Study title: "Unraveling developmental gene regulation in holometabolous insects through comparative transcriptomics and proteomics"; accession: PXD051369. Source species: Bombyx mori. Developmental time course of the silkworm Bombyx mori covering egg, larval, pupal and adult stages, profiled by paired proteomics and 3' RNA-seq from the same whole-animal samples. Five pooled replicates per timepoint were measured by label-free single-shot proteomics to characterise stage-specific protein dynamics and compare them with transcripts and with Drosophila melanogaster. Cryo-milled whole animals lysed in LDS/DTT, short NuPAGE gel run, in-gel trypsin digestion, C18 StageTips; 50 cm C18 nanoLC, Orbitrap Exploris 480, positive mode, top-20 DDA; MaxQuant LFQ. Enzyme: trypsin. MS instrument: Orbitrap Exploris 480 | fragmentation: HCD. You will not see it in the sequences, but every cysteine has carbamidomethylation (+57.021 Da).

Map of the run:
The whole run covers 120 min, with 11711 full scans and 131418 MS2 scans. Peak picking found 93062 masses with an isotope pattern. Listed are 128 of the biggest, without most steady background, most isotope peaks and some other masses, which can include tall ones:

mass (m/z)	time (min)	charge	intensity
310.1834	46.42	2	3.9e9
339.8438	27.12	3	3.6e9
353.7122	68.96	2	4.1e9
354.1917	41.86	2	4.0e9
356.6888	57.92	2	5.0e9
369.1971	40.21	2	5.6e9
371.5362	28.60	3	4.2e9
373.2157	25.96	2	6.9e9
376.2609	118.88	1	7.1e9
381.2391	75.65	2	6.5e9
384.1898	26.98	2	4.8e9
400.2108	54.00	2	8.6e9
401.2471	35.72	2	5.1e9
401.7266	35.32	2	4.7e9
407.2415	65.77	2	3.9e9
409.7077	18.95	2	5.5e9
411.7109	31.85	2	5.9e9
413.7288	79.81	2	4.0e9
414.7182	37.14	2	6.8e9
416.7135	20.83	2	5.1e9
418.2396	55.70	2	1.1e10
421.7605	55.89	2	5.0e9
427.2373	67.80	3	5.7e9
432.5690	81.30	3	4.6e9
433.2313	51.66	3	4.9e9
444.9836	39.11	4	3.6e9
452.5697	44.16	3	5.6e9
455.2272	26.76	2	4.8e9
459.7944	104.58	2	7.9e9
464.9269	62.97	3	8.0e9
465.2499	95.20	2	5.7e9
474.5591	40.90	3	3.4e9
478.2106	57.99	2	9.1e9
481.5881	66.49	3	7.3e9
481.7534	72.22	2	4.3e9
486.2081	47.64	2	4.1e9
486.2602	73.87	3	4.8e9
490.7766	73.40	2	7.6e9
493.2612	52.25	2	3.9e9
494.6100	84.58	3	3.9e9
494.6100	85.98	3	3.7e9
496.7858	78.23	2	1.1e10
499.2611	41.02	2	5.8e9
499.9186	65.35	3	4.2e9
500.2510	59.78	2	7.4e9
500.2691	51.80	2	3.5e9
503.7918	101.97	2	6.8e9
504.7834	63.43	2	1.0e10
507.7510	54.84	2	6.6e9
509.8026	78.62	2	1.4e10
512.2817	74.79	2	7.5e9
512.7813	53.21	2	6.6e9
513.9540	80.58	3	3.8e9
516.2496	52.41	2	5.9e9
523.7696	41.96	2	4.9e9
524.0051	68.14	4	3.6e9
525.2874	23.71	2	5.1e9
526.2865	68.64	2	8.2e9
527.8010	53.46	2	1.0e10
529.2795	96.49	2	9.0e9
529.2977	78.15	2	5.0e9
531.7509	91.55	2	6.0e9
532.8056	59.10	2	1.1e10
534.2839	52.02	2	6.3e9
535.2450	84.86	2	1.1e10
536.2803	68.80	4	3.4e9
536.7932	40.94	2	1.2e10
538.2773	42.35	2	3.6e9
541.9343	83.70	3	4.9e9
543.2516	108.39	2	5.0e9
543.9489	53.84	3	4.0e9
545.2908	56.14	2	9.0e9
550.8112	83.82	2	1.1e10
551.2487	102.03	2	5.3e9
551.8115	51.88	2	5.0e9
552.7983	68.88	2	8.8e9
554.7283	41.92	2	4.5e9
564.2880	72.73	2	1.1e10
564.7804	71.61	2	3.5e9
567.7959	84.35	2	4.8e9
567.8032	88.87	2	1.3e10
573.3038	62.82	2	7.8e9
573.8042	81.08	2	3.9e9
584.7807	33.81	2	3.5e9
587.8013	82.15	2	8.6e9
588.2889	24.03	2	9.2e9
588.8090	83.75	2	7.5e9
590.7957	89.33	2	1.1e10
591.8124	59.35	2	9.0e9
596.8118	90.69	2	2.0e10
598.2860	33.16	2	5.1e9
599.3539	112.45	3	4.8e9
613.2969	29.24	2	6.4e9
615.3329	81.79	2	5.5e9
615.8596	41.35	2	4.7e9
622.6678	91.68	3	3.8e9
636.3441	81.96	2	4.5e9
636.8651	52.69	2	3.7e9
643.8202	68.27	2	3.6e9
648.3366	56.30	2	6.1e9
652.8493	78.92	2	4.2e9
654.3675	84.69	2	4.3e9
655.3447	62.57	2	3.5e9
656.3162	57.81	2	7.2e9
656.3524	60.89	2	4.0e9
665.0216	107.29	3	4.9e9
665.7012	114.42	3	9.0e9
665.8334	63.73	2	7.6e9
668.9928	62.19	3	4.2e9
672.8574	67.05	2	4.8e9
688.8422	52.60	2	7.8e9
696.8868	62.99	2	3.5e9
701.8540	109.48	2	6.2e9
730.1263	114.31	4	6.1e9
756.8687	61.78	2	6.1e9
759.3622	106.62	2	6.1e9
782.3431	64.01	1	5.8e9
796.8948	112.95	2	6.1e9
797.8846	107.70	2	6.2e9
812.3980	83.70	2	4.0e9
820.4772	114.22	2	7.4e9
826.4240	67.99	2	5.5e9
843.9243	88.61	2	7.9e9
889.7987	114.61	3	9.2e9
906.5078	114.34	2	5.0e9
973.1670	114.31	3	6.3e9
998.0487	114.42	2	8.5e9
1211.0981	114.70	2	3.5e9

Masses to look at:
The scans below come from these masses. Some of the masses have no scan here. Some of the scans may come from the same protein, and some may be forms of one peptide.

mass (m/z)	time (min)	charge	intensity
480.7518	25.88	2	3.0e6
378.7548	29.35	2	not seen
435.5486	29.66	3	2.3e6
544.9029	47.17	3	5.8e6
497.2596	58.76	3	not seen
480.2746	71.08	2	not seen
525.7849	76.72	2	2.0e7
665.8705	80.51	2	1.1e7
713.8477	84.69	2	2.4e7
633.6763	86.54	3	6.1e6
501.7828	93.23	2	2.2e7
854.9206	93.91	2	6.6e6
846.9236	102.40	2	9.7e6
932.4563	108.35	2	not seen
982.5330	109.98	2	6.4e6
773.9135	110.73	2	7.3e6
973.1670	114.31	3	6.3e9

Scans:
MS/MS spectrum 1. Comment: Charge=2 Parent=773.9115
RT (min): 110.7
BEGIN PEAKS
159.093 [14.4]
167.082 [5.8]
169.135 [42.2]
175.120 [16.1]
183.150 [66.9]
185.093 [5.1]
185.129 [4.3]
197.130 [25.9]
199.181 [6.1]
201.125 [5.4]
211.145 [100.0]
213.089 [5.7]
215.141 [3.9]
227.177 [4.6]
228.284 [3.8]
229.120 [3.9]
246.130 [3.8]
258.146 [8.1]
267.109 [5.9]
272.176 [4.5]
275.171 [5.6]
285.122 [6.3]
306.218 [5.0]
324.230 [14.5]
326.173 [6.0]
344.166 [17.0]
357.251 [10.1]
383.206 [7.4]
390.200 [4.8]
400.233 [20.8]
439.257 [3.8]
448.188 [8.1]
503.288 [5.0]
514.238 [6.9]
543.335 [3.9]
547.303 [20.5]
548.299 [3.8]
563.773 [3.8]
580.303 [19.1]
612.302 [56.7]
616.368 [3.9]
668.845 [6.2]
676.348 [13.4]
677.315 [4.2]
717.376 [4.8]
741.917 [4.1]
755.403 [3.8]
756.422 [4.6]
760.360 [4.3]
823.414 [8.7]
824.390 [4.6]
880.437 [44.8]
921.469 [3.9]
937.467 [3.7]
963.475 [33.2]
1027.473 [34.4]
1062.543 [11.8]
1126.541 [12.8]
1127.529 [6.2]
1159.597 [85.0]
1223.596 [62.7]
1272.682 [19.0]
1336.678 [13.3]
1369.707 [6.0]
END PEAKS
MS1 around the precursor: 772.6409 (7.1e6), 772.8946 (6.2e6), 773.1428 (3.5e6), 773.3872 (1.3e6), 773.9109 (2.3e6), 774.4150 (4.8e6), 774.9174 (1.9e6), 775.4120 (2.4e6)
Ion assignments: y1 +R (175.12); y3 +PQ (400.23); y4 +F (547.30); y5 +E (676.35); y6 +F (823.41); y7 +G (880.44); y8 +M(ox) (1027.47); y8^2 (514.24); y9 +V (1126.54); y9^2 (563.77); y10 +P (1223.60); y10^2 (612.30); y11 +L (1336.68); y11^2 (668.85); y12^2 +P (717.38); b2 +LP (211.15); b3 +L (324.23); y3-NH3 (383.21); y8-CH4SO (963.48); y9-CH4SO (1062.54); y10-CH4SO (1159.60); y10-CH4SO^2 (580.30); y11-CH4SO (1272.68); b3-H2O (306.22); a2 (183.15); prec-CH4SO^2 (741.92); int PV-CO (169.14); int PV (197.13); int PVM(ox) (344.17)
Rank 1: LPLPVM(ox)GFEFPQR (near certain)
Likely interfering peptide: LWHEGHKDIVEDYFPSEFQLILDQK, 4+, precursor 772.39. Ions: y2 (275.17); y3 (390.20); y4 (503.29); y5 (616.37); b6 (760.36)

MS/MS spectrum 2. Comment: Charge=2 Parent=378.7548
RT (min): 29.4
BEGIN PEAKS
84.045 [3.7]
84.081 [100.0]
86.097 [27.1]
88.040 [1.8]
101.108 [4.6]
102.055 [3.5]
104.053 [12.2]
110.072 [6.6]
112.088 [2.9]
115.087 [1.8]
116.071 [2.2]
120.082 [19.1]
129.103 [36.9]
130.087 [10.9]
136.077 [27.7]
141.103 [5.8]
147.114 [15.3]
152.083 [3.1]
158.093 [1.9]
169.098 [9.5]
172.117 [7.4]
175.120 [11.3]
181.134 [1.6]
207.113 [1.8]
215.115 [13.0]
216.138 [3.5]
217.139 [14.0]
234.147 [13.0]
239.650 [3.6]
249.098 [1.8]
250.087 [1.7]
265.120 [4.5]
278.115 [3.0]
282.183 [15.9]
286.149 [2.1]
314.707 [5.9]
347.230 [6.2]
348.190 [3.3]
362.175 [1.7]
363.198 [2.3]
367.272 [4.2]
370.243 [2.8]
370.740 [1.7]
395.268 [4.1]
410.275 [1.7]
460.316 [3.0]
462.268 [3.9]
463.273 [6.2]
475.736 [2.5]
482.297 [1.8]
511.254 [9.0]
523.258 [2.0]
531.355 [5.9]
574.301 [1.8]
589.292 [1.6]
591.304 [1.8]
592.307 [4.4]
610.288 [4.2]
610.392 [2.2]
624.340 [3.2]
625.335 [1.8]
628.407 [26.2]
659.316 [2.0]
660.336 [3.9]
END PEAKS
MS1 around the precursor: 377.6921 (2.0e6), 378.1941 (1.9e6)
Ion assignments: y1 +K (147.11); y2 +S (234.15); y3 +L (347.23); y4 +L (460.32); y5 +A (531.36); y6 +P (628.41); y6^2 (314.71); b4 (410.28); b6 +LS (610.39); y1-H2O (129.10); y1-NH3 (130.09); y2-H2O (216.14); a1 (101.11); prec-NH3^2 (370.24); int PAL (282.18); int PALL (395.27); imm(K-NH3) (84.08); imm(L/I) (86.10)
Rank 1: KPALLSK (near certain)

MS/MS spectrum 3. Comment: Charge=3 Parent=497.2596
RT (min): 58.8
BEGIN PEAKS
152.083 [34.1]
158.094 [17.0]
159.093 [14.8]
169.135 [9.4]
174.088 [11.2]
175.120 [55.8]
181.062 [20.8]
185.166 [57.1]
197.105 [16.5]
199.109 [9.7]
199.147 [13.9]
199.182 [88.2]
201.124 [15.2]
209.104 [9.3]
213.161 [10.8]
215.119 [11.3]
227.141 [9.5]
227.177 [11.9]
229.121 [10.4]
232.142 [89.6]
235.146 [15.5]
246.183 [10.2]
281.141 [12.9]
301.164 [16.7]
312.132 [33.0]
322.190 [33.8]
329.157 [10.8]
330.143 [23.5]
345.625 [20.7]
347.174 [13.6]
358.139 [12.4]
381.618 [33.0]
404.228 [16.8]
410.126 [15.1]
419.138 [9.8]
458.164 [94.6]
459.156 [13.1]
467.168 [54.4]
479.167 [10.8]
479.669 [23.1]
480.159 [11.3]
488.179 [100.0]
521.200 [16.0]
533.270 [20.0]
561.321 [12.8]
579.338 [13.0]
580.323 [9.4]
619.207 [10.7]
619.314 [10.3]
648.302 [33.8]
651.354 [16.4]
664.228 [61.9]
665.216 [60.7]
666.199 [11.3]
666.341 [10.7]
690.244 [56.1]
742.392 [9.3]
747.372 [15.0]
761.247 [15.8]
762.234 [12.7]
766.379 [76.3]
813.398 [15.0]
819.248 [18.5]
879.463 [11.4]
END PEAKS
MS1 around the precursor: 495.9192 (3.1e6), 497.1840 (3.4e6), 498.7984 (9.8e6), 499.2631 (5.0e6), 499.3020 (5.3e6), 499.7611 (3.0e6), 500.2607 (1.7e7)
Ion assignments: y1 +R (175.12); y2 +G (232.14); y4 +AT (404.23); y5 +E (533.27); y6 +D (648.30); y7 +V (747.37); b2 +HA (209.10); b6 (579.34); b7 +Y (742.39); y1-NH3 (158.09); y2-NH3 (215.12); b6-H2O (561.32)
Rank 1: HAVASLYVDEATGR via the M+1 peak (very likely)

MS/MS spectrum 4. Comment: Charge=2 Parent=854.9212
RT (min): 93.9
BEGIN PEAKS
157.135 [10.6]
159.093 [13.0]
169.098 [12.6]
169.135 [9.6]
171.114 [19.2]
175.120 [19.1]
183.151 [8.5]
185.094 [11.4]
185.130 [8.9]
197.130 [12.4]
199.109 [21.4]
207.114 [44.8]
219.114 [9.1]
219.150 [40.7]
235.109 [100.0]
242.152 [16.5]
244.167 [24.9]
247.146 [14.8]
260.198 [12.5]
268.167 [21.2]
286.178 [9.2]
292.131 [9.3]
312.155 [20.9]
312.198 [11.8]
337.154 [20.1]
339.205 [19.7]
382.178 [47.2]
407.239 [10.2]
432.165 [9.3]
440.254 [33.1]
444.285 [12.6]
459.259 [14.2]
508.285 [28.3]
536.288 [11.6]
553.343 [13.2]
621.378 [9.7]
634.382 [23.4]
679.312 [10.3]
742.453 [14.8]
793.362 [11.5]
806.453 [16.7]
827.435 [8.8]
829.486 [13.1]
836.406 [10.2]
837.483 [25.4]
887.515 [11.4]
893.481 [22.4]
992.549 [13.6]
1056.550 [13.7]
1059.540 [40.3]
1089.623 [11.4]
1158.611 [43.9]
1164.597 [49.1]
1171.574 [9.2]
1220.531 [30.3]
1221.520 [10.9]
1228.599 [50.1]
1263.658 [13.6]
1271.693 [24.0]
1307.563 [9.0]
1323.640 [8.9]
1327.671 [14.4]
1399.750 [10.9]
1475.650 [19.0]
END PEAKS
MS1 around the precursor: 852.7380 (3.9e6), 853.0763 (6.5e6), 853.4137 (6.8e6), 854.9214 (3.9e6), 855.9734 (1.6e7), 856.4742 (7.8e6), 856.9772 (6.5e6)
Ion assignments: y2 +LK (260.20); y3 +M(ox) (407.24); y4 +T (508.29); y5 +I (621.38); y7 +GQ (806.45); y8 +S (893.48); y9 +Y (1056.55); y10 +D (1171.57); y11 +G (1228.60); y12 +V (1327.67); b2 +YA (235.11); b3 +F (382.18); y4-CH4SO (444.29); y7-CH4SO (742.45); y8-CH4SO (829.49); y9-CH4SO (992.55); y11-CH4SO (1164.60); a2 (207.11)
Rank 1: YAFVGDYSGQITM(ox)LK (near certain)

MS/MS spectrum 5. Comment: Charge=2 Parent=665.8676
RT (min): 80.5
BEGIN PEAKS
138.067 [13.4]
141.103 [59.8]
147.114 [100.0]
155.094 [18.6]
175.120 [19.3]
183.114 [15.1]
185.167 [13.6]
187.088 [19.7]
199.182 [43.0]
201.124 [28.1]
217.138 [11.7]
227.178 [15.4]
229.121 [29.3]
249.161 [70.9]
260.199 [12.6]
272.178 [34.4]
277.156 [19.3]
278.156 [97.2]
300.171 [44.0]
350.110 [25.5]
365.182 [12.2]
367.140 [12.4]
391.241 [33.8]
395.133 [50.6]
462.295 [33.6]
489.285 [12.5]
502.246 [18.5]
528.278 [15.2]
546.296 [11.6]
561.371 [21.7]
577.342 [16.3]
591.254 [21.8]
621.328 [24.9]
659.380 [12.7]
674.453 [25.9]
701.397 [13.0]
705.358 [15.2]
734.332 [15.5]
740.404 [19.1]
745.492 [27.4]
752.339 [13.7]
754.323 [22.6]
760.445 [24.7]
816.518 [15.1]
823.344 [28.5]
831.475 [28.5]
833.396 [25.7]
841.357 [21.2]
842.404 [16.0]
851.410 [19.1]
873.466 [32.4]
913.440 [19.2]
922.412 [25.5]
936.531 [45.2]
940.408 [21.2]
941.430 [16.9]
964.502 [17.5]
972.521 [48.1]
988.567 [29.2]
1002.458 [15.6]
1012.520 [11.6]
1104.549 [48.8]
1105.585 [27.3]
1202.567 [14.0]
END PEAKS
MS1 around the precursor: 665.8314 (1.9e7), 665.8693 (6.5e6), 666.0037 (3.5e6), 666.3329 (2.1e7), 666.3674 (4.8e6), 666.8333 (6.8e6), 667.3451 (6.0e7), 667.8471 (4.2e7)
Ion assignments: y1 +K (147.11); y2 +L (260.20); y4 +TT (462.30); y5 +V (561.37); y6 +L (674.45); y7 +A (745.49); y8 +A (816.52); y10 +N(deam)G (988.57); b2 +LD (229.12); b9-H2O (851.41); a2 (201.12)
Rank 1: LDNN(deam)GAALVTTLK (very likely)

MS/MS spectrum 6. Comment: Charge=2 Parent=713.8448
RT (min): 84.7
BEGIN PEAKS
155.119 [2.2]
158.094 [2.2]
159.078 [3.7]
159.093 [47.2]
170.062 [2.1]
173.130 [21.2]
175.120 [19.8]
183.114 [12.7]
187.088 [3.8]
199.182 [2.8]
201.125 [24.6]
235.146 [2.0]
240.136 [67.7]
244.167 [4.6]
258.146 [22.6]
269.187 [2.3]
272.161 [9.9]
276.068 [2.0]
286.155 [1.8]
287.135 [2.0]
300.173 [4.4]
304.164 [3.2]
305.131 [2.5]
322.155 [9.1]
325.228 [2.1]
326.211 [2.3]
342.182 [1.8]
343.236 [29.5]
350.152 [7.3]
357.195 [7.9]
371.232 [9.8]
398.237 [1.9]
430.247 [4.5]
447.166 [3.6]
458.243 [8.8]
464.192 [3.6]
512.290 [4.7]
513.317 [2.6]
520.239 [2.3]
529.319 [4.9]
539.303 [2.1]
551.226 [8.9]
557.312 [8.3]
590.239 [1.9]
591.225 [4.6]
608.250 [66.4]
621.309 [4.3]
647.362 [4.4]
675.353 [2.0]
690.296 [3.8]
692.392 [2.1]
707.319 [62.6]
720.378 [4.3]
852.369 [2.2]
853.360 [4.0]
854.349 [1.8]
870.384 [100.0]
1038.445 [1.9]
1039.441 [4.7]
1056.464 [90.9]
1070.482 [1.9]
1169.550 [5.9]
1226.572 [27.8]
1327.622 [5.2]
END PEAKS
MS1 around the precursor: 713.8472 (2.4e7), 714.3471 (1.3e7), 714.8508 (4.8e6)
Ion assignments: y1 +R (175.12); y2 +E (304.16); y3 +C (464.19); y4 +S (551.23); y5 +G (608.25); y6 +V (707.32); y7 +Y (870.38); y8 +W (1056.46); y9 +L (1169.55); y10 +G (1226.57); y11 +T (1327.62); b2 +VT (201.13); b3 +G (258.15); b4 +L (371.23); b5 +W (557.31); b6 +Y (720.38); y1-NH3 (158.09); y2-H2O (286.16); y2-NH3 (287.14); y3-NH3 (447.17); y5-H2O (590.24); y5-NH3 (591.23); y6-NH3 (690.30); y7-H2O (852.37); y7-NH3 (853.36); y8-H2O (1038.45); y8-NH3 (1039.44); b2-H2O (183.11); b3-H2O (240.14); b5-H2O (539.30); a2 (173.13); a4 (343.24); a5 (529.32); int TG (159.08); int TGL (272.16); int LW (300.17); int WY-CO (322.16); int WY (350.15); int GLW (357.20); int TGLW (458.24); imm(W) (159.09)
Rank 1: VTGLWYVGSCER (near certain)

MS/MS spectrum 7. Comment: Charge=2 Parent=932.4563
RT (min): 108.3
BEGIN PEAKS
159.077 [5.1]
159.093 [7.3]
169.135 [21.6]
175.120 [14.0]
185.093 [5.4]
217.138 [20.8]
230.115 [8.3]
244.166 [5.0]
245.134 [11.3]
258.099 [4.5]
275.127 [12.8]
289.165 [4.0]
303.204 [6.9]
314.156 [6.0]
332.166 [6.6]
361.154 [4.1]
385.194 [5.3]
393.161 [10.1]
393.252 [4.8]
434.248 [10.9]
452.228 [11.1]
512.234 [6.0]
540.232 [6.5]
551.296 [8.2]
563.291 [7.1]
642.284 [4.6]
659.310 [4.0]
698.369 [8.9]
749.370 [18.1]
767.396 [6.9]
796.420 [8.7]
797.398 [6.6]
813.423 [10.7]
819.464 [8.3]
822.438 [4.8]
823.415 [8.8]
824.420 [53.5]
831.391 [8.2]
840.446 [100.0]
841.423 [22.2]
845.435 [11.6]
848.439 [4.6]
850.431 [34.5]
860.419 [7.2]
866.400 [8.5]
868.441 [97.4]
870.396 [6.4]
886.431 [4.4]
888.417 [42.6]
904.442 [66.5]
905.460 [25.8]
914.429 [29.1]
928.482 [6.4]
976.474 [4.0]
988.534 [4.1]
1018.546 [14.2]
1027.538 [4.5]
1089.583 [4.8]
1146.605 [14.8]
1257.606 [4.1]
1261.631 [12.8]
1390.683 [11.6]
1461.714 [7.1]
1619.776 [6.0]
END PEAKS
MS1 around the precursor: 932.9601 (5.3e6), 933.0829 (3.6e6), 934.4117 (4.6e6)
Ion assignments: y3 +GVK (303.20); y4 +M (434.25); y5 +E (563.29); y6 +W (749.37); y7 +V (848.44); y8 +G (905.46); y9 +L (1018.55); y10 +A (1089.58); y11 +G (1146.61); y12 +D (1261.63); y13 +E (1390.68); y14 +A (1461.71); y16 +SA (1619.78); b2 +LM (245.13); b3 +S (332.17); b3-H2O (314.16); b4-H2O (385.19); a2 (217.14); int SAA (230.12); int MSAA (361.15); imm(W) (159.09)
Rank 1: LMSAAEDGALGVWEMGVK (near certain)

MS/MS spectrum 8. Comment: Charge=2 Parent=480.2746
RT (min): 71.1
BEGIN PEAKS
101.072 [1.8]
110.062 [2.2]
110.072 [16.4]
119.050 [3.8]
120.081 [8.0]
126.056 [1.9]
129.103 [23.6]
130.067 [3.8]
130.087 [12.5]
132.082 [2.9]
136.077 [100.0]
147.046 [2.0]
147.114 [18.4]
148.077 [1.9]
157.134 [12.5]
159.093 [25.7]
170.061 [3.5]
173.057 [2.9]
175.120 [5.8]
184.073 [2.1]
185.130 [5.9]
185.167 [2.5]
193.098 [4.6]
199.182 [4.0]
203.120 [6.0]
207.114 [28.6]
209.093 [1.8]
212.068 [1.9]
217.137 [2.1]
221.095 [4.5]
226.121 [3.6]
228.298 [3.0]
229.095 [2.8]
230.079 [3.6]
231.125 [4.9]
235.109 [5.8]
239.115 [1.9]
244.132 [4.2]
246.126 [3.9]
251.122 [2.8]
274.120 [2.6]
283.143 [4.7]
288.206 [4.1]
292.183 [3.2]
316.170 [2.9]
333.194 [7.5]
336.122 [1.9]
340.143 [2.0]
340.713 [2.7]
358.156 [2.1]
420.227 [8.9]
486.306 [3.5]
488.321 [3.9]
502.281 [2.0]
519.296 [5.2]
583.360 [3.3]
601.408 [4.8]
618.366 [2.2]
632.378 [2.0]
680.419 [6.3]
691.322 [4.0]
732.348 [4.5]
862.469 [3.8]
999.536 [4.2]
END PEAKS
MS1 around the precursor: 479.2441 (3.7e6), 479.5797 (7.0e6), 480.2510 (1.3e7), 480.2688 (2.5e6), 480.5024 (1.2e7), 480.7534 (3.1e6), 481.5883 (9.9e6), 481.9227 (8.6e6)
Ion assignments: y1 +K (147.11); y4 +QLM (519.30); y5 +V (618.37); b2 +NN (229.10); y1-H2O (129.10); y1-NH3 (130.09); b2-NH3 (212.07); imm(Q) (101.07)
Rank 1: NNLVQLMK (very likely)

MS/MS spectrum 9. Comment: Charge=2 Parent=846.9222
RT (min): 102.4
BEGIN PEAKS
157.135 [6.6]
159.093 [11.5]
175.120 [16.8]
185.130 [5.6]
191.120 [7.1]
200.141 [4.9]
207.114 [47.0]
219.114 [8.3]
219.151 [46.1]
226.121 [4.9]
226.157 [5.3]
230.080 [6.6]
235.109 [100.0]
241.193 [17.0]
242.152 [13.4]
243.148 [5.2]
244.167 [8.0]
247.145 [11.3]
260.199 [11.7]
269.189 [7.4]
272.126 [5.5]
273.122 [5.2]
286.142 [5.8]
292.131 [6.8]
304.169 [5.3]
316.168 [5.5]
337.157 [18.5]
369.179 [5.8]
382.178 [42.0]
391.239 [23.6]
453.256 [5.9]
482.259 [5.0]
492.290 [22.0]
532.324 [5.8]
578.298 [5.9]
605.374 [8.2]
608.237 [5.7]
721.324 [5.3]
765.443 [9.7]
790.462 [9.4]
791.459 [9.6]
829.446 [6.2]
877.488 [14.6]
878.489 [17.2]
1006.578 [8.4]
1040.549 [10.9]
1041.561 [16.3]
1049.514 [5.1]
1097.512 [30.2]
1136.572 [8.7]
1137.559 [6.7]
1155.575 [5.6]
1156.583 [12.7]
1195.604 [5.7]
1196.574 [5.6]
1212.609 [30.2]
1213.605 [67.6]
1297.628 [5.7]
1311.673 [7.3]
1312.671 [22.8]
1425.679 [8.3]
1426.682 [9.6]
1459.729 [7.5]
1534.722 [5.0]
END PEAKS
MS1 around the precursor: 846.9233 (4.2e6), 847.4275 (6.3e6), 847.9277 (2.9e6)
Relative to scan 4, this peptide measures about 16.00 Da lighter. Recurring here: that scan's b2, b3 and y2. Shifted by that mass: scan 4's y3 to 391.24, y4 to 492.29, y5 to 605.37, y7 to 790.46, y8 to 877.49.
Ion assignments: y2 +LK (260.20); y3 +M (391.24); y4 +T (492.29); y5 +I (605.37); y7 +GQ (790.46); y8 +S (877.49); y9 +Y (1040.55); y10 +D (1155.58); y10^2 (578.30); y11 +G (1212.61); y12 +V (1311.67); b2 +YA (235.11); b3 +F (382.18); y10-H2O (1137.56); a2 (207.11); int VGD (272.13); int SGQ (273.12); int FVG (304.17); y7 isotope (791.46)
Rank 1: YAFVGDYSGQITMLK (near certain)

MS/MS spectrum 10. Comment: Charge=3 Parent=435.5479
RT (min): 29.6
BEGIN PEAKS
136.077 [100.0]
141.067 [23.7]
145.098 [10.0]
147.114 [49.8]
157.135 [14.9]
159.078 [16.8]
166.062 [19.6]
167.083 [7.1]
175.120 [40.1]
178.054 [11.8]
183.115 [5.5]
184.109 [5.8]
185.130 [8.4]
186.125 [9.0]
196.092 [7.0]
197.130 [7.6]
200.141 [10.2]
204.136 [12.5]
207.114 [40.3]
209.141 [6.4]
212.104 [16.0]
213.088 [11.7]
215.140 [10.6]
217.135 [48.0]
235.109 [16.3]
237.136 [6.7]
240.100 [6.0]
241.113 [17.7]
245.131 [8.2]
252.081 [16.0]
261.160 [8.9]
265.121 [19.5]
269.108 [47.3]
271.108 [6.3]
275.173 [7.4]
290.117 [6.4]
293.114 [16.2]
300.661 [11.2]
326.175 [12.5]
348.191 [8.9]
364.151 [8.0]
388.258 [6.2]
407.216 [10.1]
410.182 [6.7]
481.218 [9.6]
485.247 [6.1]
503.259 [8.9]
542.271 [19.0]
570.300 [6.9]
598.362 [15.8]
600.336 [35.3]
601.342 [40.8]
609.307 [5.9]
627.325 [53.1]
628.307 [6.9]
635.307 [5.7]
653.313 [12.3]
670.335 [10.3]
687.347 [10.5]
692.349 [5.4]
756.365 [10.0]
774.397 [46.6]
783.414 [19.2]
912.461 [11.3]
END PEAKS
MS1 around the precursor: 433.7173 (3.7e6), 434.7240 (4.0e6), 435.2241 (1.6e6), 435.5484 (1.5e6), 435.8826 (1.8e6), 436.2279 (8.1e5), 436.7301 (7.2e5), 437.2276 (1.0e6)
Ion assignments: y1 +K (147.11); y2 +N (261.16); y3 +S (348.19); y4 +H (485.25); y5 +G (542.27); y6 +Q (670.34); y7 +L (783.41); y8 +E (912.46); b2 +GT (159.08); b6 (635.31); y6-NH3 (653.31); b2-H2O (141.07); b3-H2O (212.10); int AYE (364.15); int QGHS (410.18); imm(Y) (136.08)
Rank 1: GTAYELQGHSNK (near certain)

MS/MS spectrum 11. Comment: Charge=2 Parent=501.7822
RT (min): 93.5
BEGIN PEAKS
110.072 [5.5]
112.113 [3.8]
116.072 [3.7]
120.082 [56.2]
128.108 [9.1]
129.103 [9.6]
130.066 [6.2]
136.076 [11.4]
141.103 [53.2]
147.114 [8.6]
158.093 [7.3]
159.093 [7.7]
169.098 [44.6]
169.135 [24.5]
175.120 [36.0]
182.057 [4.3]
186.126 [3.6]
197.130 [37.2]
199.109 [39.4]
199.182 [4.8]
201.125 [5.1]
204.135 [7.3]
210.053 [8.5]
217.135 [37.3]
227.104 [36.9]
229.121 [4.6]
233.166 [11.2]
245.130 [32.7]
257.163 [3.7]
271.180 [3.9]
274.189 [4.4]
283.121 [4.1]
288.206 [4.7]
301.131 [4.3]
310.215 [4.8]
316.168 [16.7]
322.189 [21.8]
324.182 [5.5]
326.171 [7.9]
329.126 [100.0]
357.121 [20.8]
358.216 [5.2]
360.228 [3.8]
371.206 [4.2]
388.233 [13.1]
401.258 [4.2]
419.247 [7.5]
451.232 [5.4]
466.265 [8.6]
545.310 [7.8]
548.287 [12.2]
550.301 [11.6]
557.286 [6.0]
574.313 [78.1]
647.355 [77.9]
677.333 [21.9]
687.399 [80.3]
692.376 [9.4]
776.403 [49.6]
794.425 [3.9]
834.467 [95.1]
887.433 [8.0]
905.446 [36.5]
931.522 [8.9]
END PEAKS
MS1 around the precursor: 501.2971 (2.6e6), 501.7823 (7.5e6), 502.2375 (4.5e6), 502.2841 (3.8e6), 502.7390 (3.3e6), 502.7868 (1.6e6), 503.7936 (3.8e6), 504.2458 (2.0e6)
Ion assignments: y1 +R (175.12); y2 +V (274.19); y3 +N (388.23); y4 +W (574.31); y5 +I (687.40); y6 +F (834.47); y7 +P (931.52); y7^2 (466.27); b2 +AP (169.10); b3 +F (316.17); y1-NH3 (158.09); y2-NH3 (257.16); y3-NH3 (371.21); y4-NH3 (557.29); a2 (141.10); int PF-CO (217.14); int PF (245.13); int WN (301.13); int PFI (358.22); imm(F) (120.08); imm(W) (159.09)
Rank 1: APFIWNVR (near certain)

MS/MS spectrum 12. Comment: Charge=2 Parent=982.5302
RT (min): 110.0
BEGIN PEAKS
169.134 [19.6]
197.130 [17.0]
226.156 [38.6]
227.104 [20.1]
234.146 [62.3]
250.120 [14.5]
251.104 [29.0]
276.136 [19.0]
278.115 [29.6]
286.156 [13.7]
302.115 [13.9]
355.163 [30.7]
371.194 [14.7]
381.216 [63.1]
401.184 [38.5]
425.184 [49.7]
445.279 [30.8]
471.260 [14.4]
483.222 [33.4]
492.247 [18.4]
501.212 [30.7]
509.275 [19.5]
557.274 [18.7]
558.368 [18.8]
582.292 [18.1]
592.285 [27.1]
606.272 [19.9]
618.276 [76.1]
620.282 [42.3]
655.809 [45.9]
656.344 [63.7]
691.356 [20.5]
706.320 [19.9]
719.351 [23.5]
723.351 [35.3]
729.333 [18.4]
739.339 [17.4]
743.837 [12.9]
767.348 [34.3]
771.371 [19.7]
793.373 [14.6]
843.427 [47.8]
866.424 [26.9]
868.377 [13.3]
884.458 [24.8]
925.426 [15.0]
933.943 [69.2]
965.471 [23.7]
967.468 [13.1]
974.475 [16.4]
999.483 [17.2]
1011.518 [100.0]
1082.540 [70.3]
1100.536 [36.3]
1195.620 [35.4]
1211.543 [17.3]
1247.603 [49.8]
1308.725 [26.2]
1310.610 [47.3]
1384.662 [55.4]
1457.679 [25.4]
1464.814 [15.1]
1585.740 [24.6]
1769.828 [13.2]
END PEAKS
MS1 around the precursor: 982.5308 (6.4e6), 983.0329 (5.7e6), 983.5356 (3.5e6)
Ion assignments: y6 (618.28); y8 +PK (843.43); y10 +PA (1011.52); y13 +LLA (1308.73); y15 +GV (1464.81); b2 +VW (286.16); b3 +D (401.18); b5 +VG (557.27); b6 +V (656.34); int DVGV (371.19)
Rank 1: VWDVGVLLAPAPKPGTSEQ (near certain)

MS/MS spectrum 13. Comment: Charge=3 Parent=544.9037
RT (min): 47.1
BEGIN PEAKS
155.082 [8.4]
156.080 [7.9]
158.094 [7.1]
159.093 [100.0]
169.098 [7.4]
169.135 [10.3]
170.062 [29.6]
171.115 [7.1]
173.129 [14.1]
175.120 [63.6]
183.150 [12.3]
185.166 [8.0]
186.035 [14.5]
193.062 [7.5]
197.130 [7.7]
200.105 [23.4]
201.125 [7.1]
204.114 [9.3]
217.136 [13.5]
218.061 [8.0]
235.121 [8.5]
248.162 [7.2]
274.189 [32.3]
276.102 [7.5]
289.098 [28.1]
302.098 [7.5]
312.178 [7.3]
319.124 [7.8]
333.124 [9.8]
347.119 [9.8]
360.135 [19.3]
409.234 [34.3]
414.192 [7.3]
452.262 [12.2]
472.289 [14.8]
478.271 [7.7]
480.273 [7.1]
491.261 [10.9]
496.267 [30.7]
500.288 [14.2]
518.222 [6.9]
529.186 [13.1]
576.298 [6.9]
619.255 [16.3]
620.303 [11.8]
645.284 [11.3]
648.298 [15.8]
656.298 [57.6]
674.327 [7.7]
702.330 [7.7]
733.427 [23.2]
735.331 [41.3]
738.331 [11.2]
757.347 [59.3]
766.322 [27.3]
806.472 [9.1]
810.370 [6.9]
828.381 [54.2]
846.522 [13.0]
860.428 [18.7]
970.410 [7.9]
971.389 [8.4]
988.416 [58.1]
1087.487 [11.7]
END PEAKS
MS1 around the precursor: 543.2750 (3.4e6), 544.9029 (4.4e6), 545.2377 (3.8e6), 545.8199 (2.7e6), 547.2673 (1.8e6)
Ion assignments: y1 +R (175.12); y2 +H (312.18); y3 +P (409.23); y4 +S (496.27); y5 +C (656.30); y6 +T (757.35); y7 +A (828.38); y8 +C (988.42); y9 +V (1087.49); b2 +WC (347.12); b6 (645.28); y1-NH3 (158.09); y7-H2O (810.37); y8-H2O (970.41); y8-NH3 (971.39); a2 (319.12); int AV (171.12); int GAA (200.11); int CG (218.06); int PH (235.12); int CGA (289.10); int CAT (333.12); int CGAA (360.14); imm(W) (159.09)
Rank 1: WCGAAVCATCSPHR (near certain)

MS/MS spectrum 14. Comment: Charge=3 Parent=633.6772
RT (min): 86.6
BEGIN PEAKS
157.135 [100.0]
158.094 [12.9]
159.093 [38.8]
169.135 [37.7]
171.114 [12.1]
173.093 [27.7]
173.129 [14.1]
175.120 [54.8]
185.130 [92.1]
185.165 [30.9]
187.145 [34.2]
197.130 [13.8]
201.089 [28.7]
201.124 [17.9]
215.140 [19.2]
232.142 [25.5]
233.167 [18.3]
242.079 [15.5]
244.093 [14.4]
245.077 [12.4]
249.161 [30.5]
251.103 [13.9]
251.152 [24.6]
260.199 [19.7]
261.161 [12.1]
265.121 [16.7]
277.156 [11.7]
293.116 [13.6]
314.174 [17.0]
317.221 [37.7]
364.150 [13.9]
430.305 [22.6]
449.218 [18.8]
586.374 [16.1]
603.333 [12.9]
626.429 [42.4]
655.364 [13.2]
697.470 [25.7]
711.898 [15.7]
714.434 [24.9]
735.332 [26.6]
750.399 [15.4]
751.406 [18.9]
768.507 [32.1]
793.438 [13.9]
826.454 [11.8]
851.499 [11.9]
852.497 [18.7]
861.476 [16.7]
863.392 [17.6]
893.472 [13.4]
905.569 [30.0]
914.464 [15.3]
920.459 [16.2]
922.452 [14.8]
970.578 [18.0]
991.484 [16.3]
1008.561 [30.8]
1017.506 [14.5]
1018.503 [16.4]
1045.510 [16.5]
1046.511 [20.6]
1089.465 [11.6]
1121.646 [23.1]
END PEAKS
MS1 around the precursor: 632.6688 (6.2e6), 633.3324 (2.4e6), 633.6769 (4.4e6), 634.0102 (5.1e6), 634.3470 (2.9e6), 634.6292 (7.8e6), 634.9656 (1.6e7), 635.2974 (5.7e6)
Ion assignments: y2 +LK (260.20); y3 +G (317.22); y4 +L (430.31); y6 +PV (626.43); y7 +A (697.47); y8 +A (768.51); y9 +H (905.57); y12^2 +EM(ox)Q (655.36); y13^2 +L (711.90); y14^2 +Y (793.44); y16^2 +AE (893.47); b2 +IA (185.13); b3 +E (314.17); y16-CH4SO^2 (861.48); a2 (157.14)
Rank 1: IAEYLEM(ox)QHAAPVLGLK (near certain)
Likely interfering peptide: RGELFFYMHQQVIAR, 3+, precursor 632.33. Ions: y1 (175.12); y5 (586.37); b5 (603.33); y6 (714.43); b6 (750.40)

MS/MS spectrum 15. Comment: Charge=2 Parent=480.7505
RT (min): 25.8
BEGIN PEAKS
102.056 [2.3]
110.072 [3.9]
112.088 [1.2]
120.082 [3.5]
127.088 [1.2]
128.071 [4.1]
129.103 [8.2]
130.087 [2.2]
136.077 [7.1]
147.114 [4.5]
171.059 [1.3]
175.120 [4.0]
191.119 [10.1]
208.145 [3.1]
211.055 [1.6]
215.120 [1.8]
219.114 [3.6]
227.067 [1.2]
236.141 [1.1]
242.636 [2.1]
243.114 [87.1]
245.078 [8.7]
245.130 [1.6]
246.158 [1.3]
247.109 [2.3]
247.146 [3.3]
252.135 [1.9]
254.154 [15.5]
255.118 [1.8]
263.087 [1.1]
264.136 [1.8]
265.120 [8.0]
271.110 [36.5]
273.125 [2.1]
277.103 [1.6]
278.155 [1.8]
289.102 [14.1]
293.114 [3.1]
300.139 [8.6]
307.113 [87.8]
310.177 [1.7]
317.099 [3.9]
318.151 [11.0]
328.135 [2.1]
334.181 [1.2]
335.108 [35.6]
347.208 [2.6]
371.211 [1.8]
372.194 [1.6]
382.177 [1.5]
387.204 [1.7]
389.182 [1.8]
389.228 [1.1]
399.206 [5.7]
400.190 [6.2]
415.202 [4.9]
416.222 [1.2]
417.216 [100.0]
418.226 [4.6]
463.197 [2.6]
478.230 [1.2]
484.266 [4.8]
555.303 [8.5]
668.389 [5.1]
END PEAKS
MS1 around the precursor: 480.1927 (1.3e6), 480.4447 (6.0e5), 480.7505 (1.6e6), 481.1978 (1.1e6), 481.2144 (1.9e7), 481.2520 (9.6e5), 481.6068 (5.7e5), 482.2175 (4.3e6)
Ion assignments: y1 +R (175.12); y2 +A (246.16); y3 +T (347.21); y4 +H (484.27); y4^2 (242.64); y5 +A (555.30); y5^2 (278.16); y6 +L (668.39); b2 +EY (293.11); a1 (102.06); a2 (265.12); imm(H) (110.07); imm(R-NH3) (112.09); imm(Y) (136.08)
Rank 1: EYLAHTAR (very likely)

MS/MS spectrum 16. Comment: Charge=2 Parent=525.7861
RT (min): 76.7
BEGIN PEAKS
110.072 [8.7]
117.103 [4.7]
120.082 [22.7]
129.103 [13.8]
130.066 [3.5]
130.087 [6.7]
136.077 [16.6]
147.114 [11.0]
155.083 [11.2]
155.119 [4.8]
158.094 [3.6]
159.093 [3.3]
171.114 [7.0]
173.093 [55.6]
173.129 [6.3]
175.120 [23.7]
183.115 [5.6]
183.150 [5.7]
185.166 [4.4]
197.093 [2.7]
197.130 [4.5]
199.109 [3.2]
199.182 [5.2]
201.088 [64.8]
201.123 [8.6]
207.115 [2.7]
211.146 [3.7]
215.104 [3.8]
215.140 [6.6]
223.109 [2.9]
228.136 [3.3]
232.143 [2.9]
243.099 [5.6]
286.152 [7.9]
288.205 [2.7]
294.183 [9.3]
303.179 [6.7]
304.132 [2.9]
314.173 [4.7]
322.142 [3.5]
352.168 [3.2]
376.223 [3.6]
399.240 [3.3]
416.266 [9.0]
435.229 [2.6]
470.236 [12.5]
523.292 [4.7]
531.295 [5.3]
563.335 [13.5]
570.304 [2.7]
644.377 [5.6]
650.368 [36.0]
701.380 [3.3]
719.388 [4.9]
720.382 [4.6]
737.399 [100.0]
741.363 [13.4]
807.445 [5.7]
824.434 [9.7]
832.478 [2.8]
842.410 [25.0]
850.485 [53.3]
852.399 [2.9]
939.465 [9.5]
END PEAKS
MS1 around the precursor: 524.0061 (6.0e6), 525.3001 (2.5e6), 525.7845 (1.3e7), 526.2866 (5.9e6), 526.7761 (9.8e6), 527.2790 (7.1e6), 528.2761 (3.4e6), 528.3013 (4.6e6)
Ion assignments: y1 +R (175.12); y2 +Q (303.18); y3 +L (416.27); y4 +F (563.34); y5 +S (650.37); y6 +S (737.40); y7 +I (850.49); b2 +AE (201.09); b3 +I (314.17); y1-NH3 (158.09); y2-NH3 (286.15); y3-NH3 (399.24); y6-H2O (719.39); y7-H2O (832.48); a2 (173.09); int IS-CO (173.13); int IS-H2O (183.12); int IS (201.12); int SSF-H2O (304.13); int SSF (322.14); int ISSF (435.23); imm(F) (120.08)
Rank 1: AEISSFLQR (near certain)

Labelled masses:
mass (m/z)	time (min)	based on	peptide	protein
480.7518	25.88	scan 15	EYLAHTAR	FYVE-type domain-containing protein (A0A8R2LUL6)
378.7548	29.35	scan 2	KPALLSK	FYVE-type domain-containing protein (A0A8R2LUL6)
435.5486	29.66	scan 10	GTAYELQGHSNK	FYVE-type domain-containing protein (A0A8R2LUL6)
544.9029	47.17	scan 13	WCGAAVCATCSPHR	FYVE-type domain-containing protein (A0A8R2LUL6)
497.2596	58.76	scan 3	HAVASLYVDEATGR via the M+1 peak	FYVE-type domain-containing protein (A0A8R2LUL6)
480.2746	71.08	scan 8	NNLVQLMK	dipeptidase E (A0A8R2AK30)
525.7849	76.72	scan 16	AEISSFLQR	dipeptidase E (A0A8R2AK30)
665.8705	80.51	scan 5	LDNN(deam)GAALVTTLK	FYVE-type domain-containing protein (A0A8R2LUL6)
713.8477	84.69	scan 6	VTGLWYVGSCER	FYVE-type domain-containing protein (A0A8R2LUL6)
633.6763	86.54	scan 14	IAEYLEM(ox)QHAAPVLGLK	dipeptidase E (A0A8R2AK30)
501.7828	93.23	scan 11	APFIWNVR	FYVE-type domain-containing protein (A0A8R2LUL6)
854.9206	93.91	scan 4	YAFVGDYSGQITM(ox)LK	FYVE-type domain-containing protein (A0A8R2LUL6)
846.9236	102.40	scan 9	YAFVGDYSGQITMLK	FYVE-type domain-containing protein (A0A8R2LUL6)
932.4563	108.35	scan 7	LMSAAEDGALGVWEMGVK	FYVE-type domain-containing protein (A0A8R2LUL6)
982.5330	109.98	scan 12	VWDVGVLLAPAPKPGTSEQ	FYVE-type domain-containing protein (A0A8R2LUL6)
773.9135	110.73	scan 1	LPLPVM(ox)GFEFPQR	FYVE-type domain-containing protein (A0A8R2LUL6)
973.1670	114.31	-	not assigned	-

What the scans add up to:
- Scans 1, 2, 3, 4, 5, 6, 7, 9, 10, 11, 12, 13 and 15: 12 peptides of FYVE-type domain-containing protein (A0A8R2LUL6). These scans cover residues 21-27, 117-124, 177-204, 241-282, 300-307, 324-350, 375-388 and 400-418 of its 418 residues.
- Scans 8, 14 and 16: 3 peptides of dipeptidase E (101745104, A0A8R2AK30). These scans cover residues 26-34, 104-111 and 181-197 of its 242 residues.